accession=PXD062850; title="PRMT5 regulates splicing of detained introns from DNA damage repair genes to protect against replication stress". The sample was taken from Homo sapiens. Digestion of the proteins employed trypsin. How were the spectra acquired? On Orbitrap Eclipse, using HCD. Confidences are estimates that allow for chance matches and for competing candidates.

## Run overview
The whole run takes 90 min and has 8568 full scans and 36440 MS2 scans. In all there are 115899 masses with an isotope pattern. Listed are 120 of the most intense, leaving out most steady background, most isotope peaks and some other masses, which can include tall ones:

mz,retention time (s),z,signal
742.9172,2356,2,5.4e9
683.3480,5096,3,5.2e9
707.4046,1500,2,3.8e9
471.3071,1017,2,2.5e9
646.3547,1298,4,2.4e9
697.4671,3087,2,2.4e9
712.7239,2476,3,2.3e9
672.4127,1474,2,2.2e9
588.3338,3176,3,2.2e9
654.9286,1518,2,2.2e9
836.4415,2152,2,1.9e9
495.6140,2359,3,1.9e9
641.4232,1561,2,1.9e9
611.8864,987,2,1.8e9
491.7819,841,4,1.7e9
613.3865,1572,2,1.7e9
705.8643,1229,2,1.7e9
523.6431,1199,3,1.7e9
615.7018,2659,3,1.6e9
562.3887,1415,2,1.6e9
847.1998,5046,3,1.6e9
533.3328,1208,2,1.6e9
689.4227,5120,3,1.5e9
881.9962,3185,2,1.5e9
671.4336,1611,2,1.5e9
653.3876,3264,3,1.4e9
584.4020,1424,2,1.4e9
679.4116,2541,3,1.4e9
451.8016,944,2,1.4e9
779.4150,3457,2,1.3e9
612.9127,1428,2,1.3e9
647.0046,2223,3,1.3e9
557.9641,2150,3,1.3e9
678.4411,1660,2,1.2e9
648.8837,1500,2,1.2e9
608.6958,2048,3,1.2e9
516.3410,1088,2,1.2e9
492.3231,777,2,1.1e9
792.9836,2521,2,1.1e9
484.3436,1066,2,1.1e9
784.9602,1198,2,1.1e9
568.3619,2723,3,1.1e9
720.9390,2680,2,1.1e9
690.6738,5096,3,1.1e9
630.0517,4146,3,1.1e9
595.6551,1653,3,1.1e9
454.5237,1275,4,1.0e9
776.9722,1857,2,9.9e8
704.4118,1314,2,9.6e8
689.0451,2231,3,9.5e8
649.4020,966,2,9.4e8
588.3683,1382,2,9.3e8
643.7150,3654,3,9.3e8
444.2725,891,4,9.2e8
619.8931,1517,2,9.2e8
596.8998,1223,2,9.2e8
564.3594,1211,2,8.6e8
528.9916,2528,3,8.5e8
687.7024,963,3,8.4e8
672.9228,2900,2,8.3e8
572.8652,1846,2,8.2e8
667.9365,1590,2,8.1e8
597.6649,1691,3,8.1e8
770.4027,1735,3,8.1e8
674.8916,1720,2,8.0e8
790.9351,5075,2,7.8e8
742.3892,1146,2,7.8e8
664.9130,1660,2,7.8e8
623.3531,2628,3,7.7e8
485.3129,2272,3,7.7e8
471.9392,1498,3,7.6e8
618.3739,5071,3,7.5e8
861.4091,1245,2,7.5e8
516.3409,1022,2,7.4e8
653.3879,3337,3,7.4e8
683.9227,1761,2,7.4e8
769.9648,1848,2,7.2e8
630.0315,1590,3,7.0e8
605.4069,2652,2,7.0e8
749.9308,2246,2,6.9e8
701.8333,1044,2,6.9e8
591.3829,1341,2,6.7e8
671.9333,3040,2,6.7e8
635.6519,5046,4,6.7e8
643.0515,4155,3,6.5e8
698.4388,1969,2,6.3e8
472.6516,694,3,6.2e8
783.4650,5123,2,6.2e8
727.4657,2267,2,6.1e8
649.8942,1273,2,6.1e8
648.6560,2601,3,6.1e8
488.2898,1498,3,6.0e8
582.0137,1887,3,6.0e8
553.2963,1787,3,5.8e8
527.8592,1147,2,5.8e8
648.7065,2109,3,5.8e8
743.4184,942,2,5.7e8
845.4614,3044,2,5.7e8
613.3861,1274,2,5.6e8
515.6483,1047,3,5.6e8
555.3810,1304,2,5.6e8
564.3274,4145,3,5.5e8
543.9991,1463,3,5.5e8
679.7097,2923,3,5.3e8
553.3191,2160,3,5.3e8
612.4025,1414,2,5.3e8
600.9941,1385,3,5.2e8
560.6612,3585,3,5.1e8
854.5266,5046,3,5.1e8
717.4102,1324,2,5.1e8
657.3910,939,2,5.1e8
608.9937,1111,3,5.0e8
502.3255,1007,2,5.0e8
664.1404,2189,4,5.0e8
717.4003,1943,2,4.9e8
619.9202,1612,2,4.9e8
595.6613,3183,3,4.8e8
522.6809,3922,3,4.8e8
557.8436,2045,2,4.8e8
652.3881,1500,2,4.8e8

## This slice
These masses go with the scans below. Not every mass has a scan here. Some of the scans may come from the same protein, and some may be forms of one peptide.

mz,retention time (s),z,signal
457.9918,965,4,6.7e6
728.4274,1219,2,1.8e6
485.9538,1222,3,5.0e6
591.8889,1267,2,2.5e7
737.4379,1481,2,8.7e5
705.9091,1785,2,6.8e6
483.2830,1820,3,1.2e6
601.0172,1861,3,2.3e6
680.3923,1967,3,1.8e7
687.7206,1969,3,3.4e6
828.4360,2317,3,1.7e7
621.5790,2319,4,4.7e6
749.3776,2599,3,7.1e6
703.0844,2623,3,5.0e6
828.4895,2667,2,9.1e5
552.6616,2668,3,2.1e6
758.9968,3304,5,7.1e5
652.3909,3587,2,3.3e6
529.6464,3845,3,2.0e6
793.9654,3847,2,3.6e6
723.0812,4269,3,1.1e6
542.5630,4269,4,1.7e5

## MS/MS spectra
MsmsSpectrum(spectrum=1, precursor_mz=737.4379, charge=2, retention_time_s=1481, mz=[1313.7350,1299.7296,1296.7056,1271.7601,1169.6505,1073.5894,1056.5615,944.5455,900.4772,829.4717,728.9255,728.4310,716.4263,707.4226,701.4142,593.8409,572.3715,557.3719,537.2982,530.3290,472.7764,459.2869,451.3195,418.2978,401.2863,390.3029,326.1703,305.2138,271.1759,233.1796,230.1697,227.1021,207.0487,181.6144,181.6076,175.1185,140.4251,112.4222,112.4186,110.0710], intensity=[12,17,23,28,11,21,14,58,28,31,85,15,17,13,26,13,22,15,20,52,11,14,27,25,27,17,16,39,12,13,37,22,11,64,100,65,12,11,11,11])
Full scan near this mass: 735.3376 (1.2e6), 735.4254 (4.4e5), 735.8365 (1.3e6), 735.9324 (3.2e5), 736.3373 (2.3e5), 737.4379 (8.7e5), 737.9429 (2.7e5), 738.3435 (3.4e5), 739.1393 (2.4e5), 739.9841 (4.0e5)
Putative peptide: [TMTpro]-LRPSADELLR
Certainty: 0.99
Lower-ranked matches: none
From: Mitogen-activated protein kinase kinase kinase 2 (MAP3K2, Q9Y2U5)
Peak labels: 175.12: y1, 271.18: y2-NH3, 305.21: whole tag, 390.30: a1, 401.29: y3, 418.30: b1, 472.78: b6^2, 530.33: y4, 537.30: b7^2, 557.37: b2-NH3, 593.84: b8^2, 728.43: p-H2O^2, 728.93: p-NH3^2, 900.48: y8, 944.55: b6, 1073.59: b7, 1169.65: b8-NH3

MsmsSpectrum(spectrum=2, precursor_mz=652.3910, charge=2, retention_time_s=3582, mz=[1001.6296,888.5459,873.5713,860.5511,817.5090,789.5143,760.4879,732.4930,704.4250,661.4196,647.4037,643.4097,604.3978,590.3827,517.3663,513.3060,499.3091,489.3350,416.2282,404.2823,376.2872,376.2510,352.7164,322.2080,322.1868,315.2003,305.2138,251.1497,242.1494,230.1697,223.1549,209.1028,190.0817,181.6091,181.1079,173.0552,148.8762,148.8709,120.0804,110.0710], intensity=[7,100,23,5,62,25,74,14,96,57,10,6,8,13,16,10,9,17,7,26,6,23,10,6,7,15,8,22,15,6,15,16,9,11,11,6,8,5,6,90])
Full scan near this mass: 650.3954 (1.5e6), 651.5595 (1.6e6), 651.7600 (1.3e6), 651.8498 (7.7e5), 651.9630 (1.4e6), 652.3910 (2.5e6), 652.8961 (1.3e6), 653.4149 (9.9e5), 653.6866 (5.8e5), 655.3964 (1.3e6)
Putative peptide: [TMTpro]-ALTGGIAHLF
Certainty: 0.99
Lower-ranked matches: none
From: Dihydrolipoyl dehydrogenase, mitochondrial (DLD, P09622)
Peak labels: 110.07: immonium H, 120.08: immonium F, 181.11: internal AH-CO, 209.10: internal AH, 223.15: internal HL-CO, 242.15: internal GIA, 251.15: internal HL, 305.21: whole tag, 322.19: internal IAH, 376.25: b1, 416.23: y3, 489.34: b2, 513.31: b8^2, 590.38: b3, 647.40: b4, 704.43: b5, 789.51: a6, 817.51: b6, 860.55: a7, 888.55: b7

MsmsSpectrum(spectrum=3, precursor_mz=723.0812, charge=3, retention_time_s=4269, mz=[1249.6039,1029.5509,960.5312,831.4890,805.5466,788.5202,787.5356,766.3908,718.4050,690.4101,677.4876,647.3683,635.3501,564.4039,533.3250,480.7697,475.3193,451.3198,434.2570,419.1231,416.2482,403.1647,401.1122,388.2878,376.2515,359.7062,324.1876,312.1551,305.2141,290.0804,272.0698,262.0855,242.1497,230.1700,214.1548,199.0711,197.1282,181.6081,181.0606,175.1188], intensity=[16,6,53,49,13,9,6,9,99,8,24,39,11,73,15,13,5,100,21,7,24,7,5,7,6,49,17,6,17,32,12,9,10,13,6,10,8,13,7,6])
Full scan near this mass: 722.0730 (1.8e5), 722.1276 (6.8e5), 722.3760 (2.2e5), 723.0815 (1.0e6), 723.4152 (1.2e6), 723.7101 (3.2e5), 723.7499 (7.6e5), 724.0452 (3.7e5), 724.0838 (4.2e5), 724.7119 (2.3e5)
Putative peptide: [TMTpro]-EVNALEC[Carbamidomethyl]EIQLLK[TMTpro]
Certainty: 0.99
Lower-ranked matches: none
From: Mitogen-activated protein kinase kinase kinase 2 (MAP3K2, Q9Y2U5)
Peak labels: 214.15: internal IQ-CO, 242.15: internal IQ, 262.09: internal EC[Carbamidomethyl]-CO, 272.07: internal EC[Carbamidomethyl]-H2O, 290.08: internal EC[Carbamidomethyl], 305.21: whole tag, 401.11: internal EC[Carbamidomethyl]E-H2O, 403.16: internal LEC[Carbamidomethyl], 419.12: internal EC[Carbamidomethyl]E, 434.26: b1, 451.32: y1, 533.33: b2, 564.40: y2, 647.37: b3, 677.49: y3, 690.41: a4, 718.41: b4, 787.54: y4-H2O, 788.52: y4-NH3, 805.55: y4, 831.49: b5, 960.53: b6, 1249.60: b8

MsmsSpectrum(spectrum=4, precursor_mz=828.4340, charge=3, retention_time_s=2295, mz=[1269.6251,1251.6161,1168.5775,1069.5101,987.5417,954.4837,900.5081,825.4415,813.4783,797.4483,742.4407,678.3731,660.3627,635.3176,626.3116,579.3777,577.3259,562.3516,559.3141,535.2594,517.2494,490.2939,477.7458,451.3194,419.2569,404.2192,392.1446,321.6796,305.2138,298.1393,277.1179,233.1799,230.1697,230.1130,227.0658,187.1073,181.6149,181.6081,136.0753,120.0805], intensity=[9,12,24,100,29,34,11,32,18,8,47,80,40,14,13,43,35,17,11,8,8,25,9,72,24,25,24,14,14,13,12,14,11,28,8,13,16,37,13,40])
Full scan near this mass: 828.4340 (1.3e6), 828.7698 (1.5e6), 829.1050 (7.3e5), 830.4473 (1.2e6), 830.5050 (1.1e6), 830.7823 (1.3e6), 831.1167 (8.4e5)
Putative peptide: [TMTpro]-NASTFEDVTQVSSAYQK[TMTpro]
Certainty: 0.99
Lower-ranked matches: none
From: Src substrate cortactin (CTTN, Q14247)
Peak labels: 120.08: immonium F, 136.08: immonium Y, 187.11: internal VS, 230.11: internal TQ, 277.12: internal FE, 305.21: whole tag, 392.14: internal FED, 419.26: b1, 451.32: y1, 490.29: b2, 559.31: b3-H2O, 562.35: y2-NH3, 577.33: b3, 579.38: y2, 660.36: b4-H2O, 678.37: b4, 742.44: y3, 797.45: a5, 813.48: y4, 825.44: b5, 900.51: y5, 954.48: b6, 987.54: y6, 1069.51: b7, 1168.58: b8, 1251.62: b9-H2O, 1269.63: b9

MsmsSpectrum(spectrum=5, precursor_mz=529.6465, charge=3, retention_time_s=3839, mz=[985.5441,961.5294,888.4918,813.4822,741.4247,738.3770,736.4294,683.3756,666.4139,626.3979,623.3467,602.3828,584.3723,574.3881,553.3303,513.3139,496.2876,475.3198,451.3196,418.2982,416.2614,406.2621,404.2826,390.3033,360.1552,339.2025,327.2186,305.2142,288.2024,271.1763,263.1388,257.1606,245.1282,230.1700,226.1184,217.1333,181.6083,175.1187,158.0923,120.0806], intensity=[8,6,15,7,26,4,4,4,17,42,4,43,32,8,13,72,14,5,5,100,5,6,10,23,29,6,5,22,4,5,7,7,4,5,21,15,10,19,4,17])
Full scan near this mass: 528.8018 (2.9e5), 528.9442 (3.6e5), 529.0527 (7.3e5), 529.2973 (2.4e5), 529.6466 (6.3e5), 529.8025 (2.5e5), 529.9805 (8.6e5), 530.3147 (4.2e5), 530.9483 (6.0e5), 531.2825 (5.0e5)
Putative peptide: [TMTpro]-LPSPFDIPQIR
Certainty: 0.99
Lower-ranked matches: none
From: Meiotic recombination protein REC8 homolog (REC8, O95072)
Peak labels: 120.08: immonium F, 158.09: y1-NH3, 175.12: y1, 217.13: internal PF-CO, 226.12: internal PQ, 245.13: internal PF, 257.16: y4^2, 271.18: y2-NH3, 288.20: y2, 305.21: whole tag, 339.20: internal IPQ, 360.16: internal PFD, 390.30: a1, 416.26: y3, 418.30: b1, 496.29: y4-NH3, 513.31: y4, 574.39: a3, 584.37: b3-H2O, 602.38: b3, 626.40: y5, 741.42: y6, 888.49: y7, 961.53: b6, 985.54: y8

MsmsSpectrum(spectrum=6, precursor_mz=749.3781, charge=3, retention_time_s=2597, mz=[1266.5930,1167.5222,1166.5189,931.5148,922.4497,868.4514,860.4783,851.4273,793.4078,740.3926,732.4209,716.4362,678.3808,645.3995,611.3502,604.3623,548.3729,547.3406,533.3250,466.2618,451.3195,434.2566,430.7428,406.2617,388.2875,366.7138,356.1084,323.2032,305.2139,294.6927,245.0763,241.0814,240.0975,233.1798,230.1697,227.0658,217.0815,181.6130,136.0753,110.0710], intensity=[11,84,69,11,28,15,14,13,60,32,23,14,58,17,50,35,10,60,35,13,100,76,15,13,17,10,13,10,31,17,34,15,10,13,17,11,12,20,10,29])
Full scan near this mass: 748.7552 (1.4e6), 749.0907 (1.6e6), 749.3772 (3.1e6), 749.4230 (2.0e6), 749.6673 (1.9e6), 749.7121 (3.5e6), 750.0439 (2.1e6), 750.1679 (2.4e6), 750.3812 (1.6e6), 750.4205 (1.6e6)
Putative peptide: [TMTpro]-ELMDEEDVLQEC[Carbamidomethyl]K[TMTpro]
Certainty: 0.99
Lower-ranked matches: none
From: Serine/threonine-protein phosphatase 6 regulatory subunit 3 (PPP6R3, Q5H9R7)
Peak labels: 217.08: internal DE-CO, 227.07: internal DE-H2O, 245.08: internal DE, 305.21: whole tag, 406.26: a1, 434.26: b1, 451.32: y1, 547.34: b2, 611.35: y2, 678.38: b3, 740.39: y3, 793.41: b4, 851.43: y4-NH3, 868.45: y4, 922.45: b5, 1166.52: b7, 1167.52: b7 13C

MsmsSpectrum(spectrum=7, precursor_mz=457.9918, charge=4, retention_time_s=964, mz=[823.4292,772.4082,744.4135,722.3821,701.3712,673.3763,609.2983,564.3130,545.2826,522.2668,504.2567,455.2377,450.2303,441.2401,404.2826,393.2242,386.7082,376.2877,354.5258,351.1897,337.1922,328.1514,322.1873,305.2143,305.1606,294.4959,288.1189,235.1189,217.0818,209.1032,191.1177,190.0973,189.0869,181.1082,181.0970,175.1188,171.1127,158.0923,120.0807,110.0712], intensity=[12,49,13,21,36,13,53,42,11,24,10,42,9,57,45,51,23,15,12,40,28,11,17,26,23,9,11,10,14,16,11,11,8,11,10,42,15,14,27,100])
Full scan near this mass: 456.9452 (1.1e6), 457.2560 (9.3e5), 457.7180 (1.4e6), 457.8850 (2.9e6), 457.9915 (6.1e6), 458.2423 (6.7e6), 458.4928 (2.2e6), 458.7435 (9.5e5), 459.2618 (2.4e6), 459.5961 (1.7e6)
Putative peptide: [TMTpro]-VC[Carbamidomethyl]HAHPTLSEAFR
Certainty: 0.99
Lower-ranked matches: none
From: Dihydrolipoyl dehydrogenase, mitochondrial (DLD, P09622)
Peak labels: 110.07: immonium H, 120.08: immonium F, 158.09: y1-NH3, 175.12: y1, 181.11: internal HA-CO, 189.09: internal SE-CO, 209.10: internal HA, 217.08: internal SE, 235.12: internal HP, 288.12: internal SEA, 305.16: y2-NH3, 305.21: whole tag, 322.19: y2, 351.19: b3^2, 376.29: a1, 386.71: b4^2, 393.22: y3, 404.28: b1, 455.24: b5^2, 504.26: y4-H2O, 522.27: y4, 545.28: b7-H2O^2, 564.31: b2, 609.30: y5, 673.38: a3, 701.37: b3, 722.38: y6, 744.41: a4, 772.41: b4, 823.43: y7

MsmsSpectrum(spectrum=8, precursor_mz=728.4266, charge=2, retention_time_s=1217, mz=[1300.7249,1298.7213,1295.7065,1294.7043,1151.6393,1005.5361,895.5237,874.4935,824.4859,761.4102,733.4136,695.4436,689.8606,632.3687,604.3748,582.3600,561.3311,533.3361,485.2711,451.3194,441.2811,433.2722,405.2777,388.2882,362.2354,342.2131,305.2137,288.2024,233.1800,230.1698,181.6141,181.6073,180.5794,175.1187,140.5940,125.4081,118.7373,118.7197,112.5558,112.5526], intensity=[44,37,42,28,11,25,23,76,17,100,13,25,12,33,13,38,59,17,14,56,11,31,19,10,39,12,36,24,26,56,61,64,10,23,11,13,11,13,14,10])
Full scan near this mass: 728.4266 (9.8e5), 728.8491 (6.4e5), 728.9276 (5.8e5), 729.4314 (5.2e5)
Putative peptide: [TMTpro]-GAQAELMK[TMTpro]
Certainty: 0.99
Lower-ranked matches: none
From: Calcium/calmodulin-dependent protein kinase type IV (CAMK4, Q16566)
Peak labels: 305.21: whole tag, 362.24: b1, 405.28: a2, 433.27: b2, 451.32: y1, 533.34: a3, 561.33: b3, 582.36: y2, 604.37: a4, 632.37: b4, 695.44: y3, 733.41: a5, 761.41: b5, 824.49: y4, 874.49: b6, 895.52: y5, 1005.54: b7

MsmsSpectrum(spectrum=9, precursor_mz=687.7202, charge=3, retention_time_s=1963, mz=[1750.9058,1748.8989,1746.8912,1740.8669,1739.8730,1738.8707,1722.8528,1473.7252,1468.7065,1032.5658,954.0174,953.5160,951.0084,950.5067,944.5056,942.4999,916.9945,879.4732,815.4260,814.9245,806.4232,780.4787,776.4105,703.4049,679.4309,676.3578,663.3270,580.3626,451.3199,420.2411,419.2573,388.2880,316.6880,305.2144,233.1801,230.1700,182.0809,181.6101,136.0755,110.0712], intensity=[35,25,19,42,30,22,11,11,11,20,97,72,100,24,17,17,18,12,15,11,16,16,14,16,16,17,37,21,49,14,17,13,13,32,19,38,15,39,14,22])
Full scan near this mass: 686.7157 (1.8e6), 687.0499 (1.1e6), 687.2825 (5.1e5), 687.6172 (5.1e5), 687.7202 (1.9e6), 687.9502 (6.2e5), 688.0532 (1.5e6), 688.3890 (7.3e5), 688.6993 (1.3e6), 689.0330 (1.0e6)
Putative peptide: [TMTpro]-NQELLQSQLTEK[TMTpro] with a sodium ion in place of a proton (+21.982 Da); the site is not settled
Certainty: 0.25
Lower-ranked matches: none
From: General vesicular transport factor p115 (USO1, O60763), if the peptide is right
Peak labels: 305.21: whole tag, 419.26: b1, 451.32: y1, 676.36: b3, 703.40: y3

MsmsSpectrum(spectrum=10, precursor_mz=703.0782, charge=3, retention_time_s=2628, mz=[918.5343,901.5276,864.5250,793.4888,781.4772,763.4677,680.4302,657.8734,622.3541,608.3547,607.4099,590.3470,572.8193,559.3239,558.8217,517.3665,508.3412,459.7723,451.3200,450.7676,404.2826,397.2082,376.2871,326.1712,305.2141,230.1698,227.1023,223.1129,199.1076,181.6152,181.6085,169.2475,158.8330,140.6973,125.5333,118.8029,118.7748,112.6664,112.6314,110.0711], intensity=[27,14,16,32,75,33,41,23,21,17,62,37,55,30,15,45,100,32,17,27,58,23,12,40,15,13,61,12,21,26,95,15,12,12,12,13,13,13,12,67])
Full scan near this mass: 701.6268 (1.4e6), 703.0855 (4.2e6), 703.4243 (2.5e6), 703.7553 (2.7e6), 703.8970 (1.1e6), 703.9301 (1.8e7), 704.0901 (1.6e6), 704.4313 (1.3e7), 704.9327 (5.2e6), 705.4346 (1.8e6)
Putative peptide: [TMTpro]-VIYTHPEVAWVGK[TMTpro]
Certainty: 0.99
Lower-ranked matches: none
From: Dihydrolipoyl dehydrogenase, mitochondrial (DLD, P09622)
Peak labels: 110.07: immonium H, 199.11: internal PE-CO, 227.10: internal PE, 305.21: whole tag, 326.17: internal PEV, 376.29: a1, 397.21: internal PEVA, 404.28: b1, 450.77: b5-H2O^2, 451.32: y1, 459.77: b5^2, 508.34: y2, 517.37: b2, 572.82: b7^2, 607.41: y3, 622.35: b8^2, 657.87: b9^2, 680.43: b3, 763.47: b4-H2O, 781.48: b4, 793.49: y4, 864.53: y5, 918.53: b5

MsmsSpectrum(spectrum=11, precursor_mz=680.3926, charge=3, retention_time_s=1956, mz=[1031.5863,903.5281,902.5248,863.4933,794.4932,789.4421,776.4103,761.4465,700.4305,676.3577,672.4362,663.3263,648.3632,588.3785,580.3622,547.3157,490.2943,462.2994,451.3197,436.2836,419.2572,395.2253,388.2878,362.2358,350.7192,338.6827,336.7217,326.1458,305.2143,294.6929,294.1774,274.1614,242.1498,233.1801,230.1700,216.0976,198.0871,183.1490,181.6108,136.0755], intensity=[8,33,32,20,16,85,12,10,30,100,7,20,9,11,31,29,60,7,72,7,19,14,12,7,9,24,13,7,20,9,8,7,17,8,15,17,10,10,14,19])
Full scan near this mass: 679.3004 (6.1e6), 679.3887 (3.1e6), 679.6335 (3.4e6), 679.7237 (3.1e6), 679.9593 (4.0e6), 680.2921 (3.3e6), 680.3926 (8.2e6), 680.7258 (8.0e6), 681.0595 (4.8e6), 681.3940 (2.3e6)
Putative peptide: [TMTpro]-NQELLQSQLTEK[TMTpro]
Certainty: 0.99
Lower-ranked matches: none
From: General vesicular transport factor p115 (USO1, O60763)
Peak labels: 198.09: internal QS-H2O, 216.10: internal QS, 242.15: internal LQ, 305.21: whole tag, 419.26: b1, 451.32: y1, 547.32: b2, 580.36: y2, 648.36: a3, 676.36: b3, 761.45: a4, 789.44: b4, 794.49: y4, 902.52: b5, 903.53: b5 13C

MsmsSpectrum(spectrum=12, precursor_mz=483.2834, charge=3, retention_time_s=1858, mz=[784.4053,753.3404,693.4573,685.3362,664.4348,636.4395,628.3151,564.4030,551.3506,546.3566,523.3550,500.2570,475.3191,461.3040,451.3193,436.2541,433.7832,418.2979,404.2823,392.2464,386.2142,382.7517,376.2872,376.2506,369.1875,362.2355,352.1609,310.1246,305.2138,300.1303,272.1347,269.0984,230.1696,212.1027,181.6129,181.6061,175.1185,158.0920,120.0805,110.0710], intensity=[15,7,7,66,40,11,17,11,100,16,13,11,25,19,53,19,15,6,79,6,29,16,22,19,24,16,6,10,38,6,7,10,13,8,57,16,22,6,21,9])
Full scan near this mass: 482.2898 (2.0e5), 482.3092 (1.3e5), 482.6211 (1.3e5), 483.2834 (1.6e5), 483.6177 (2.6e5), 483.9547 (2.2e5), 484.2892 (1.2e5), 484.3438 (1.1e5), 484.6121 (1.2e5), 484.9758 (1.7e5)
Putative peptide: [TMTpro]-VFIVGGANPNR
Certainty: 0.99
Lower-ranked matches: none
From: Rab9 effector protein with kelch motifs (RABEPK, Q7Z6M1)
Peak labels: 120.08: immonium F, 158.09: y1-NH3, 175.12: y1, 212.10: internal NP, 272.13: y2-NH3, 300.13: internal GGAN, 305.21: whole tag, 369.19: y3-NH3, 376.29: a1, 386.21: y3, 404.28: b1, 500.26: y4, 523.36: a2, 551.35: b2, 628.32: y6, 636.44: a3, 664.43: b3, 685.34: y7, 784.41: y8

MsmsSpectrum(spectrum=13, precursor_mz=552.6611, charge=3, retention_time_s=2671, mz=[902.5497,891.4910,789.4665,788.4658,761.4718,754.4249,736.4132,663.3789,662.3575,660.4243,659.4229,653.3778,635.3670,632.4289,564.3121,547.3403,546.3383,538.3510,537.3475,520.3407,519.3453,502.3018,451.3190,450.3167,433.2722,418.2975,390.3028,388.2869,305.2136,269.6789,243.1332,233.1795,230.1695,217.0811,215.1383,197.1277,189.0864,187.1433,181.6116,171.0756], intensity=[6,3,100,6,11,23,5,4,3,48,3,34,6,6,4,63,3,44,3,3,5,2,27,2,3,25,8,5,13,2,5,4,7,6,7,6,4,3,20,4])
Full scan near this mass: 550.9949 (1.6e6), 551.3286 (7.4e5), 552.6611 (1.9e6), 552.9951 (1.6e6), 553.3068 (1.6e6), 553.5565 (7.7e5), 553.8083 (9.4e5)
Putative peptide: [TMTpro]-LELEITDSK[TMTpro]
Certainty: 0.99
Lower-ranked matches: none
From: General vesicular transport factor p115 (USO1, O60763)
Peak labels: 187.14: internal IT-CO, 189.09: internal TD-CO, 197.13: internal IT-H2O, 215.14: internal IT, 217.08: internal TD, 243.13: internal EL, 269.68: y2^2, 305.21: whole tag, 390.30: a1, 418.30: b1, 451.32: y1, 519.35: a2, 520.34: y2-H2O, 538.35: y2, 547.34: b2, 632.43: a3, 635.37: y3-H2O, 653.38: y3, 660.42: b3, 736.41: y4-H2O, 754.42: y4, 761.47: a4, 789.47: b4, 902.55: b5

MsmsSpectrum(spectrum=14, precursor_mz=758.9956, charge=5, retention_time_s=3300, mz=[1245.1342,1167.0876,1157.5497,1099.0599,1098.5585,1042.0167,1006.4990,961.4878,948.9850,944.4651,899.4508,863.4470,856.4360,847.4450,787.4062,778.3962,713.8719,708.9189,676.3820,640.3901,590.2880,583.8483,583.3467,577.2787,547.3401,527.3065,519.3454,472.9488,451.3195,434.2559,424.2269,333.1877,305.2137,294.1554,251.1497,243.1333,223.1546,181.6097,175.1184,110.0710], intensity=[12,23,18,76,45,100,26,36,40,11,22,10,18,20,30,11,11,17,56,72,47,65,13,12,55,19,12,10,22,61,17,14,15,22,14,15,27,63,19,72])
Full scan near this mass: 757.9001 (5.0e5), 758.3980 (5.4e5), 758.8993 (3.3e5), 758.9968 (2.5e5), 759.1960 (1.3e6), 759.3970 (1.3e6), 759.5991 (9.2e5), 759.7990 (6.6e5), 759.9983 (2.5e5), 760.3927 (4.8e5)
Putative peptide: [TMTpro]-ELENGNLEVGVHIADVSHFIRPGNALDQESAR
Certainty: 0.99
Lower-ranked matches: none
From: Exosome complex exonuclease RRP44 (DIS3, Q9Y2L1)
Peak labels: 110.07: immonium H, 175.12: y1, 223.15: internal HI-CO, 243.13: internal LE, 251.15: internal HI, 294.16: internal GVH, 305.21: whole tag, 333.19: y3, 434.26: b1, 519.35: a2, 547.34: b2, 590.29: y5, 676.38: b3, 713.87: y13^2, 778.40: y21^3, 787.41: y14^2, 847.45: b5, 863.45: y24^3, 899.45: y16^2, 944.47: b6-NH3, 948.99: y17^2, 961.49: b6, 1006.50: y18^2, 1042.02: y19^2, 1098.56: y20^2, 1099.06: y20^2 13C, 1157.55: y11, 1167.09: y21^2, 1245.13: y23^2

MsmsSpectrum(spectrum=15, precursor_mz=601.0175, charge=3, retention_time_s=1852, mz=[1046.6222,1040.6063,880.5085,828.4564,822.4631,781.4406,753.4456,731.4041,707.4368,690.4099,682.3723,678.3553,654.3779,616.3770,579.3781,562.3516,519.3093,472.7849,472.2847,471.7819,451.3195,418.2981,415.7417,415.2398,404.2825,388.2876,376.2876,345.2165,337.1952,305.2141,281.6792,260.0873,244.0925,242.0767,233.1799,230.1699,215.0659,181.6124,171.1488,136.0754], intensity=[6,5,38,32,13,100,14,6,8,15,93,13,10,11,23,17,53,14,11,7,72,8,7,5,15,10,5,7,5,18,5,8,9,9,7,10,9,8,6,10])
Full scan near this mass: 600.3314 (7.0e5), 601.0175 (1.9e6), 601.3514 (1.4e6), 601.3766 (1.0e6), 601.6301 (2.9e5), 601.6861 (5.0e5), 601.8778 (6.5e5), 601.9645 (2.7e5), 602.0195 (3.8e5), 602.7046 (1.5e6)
Putative peptide: [TMTpro]-VDYVVVDQQK[TMTpro]
Certainty: 0.99
Lower-ranked matches: none
From: GRB2-associated-binding protein 1 (GAB1, Q13480)
Peak labels: 136.08: immonium Y, 244.09: internal DQ, 281.68: y2-NH3^2, 305.21: whole tag, 376.29: a1, 404.28: b1, 451.32: y1, 519.31: b2, 562.35: y2-NH3, 579.38: y2, 654.38: a3, 682.37: b3, 690.41: y3-NH3, 707.44: y3, 753.45: a4, 781.44: b4, 822.46: y4, 880.51: b5

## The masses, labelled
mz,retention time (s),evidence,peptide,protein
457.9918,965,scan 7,[TMTpro]-VC[Carbamidomethyl]HAHPTLSEAFR,DLD
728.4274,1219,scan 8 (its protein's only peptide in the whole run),[TMTpro]-GAQAELMK[TMTpro],CAMK4 (rests on one peptide)
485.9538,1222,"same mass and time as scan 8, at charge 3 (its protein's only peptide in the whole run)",[TMTpro]-GAQAELMK[TMTpro],CAMK4 (rests on one peptide)
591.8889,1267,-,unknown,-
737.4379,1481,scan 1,[TMTpro]-LRPSADELLR,MAP3K2
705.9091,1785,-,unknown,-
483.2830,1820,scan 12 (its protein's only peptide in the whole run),[TMTpro]-VFIVGGANPNR,RABEPK (rests on one peptide)
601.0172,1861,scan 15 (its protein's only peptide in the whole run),[TMTpro]-VDYVVVDQQK[TMTpro],GAB1 (rests on one peptide)
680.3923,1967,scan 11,[TMTpro]-NQELLQSQLTEK[TMTpro],USO1
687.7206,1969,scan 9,[TMTpro]-NQELLQSQLTEK[TMTpro] + a sodium ion in place of a proton (+21.982 Da) (site open) (only a guess),"USO1, if the peptide is right"
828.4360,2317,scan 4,[TMTpro]-NASTFEDVTQVSSAYQK[TMTpro],CTTN
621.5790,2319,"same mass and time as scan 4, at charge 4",[TMTpro]-NASTFEDVTQVSSAYQK[TMTpro],CTTN
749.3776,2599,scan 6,[TMTpro]-ELMDEEDVLQEC[Carbamidomethyl]K[TMTpro],PPP6R3
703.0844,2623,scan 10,[TMTpro]-VIYTHPEVAWVGK[TMTpro],DLD
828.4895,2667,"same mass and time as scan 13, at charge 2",[TMTpro]-LELEITDSK[TMTpro],USO1
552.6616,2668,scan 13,[TMTpro]-LELEITDSK[TMTpro],USO1
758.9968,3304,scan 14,[TMTpro]-ELENGNLEVGVHIADVSHFIRPGNALDQESAR,DIS3
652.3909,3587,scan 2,[TMTpro]-ALTGGIAHLF,DLD
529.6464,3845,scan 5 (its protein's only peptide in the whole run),[TMTpro]-LPSPFDIPQIR,REC8 (rests on one peptide)
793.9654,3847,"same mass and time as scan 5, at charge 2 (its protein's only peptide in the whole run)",[TMTpro]-LPSPFDIPQIR,REC8 (rests on one peptide)
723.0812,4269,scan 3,[TMTpro]-EVNALEC[Carbamidomethyl]EIQLLK[TMTpro],MAP3K2
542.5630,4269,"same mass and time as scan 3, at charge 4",[TMTpro]-EVNALEC[Carbamidomethyl]EIQLLK[TMTpro],MAP3K2

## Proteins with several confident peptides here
- Scans 1 and 3: 2 peptides of Mitogen-activated protein kinase kinase kinase 2 (MAP3K2, Q9Y2U5). These scans cover residues 399-411 and 603-612 of its 619 residues.
- Scans 2, 7 and 10: 3 peptides of Dihydrolipoyl dehydrogenase, mitochondrial (DLD, P09622). These scans cover residues 133-142, 392-404 and 483-495 of its 509 residues.
- Scans 11 and 13: 2 peptides of General vesicular transport factor p115 (USO1, O60763). These scans cover residues 745-756 and 895-903 of its 962 residues. Scan 9 may belong here too.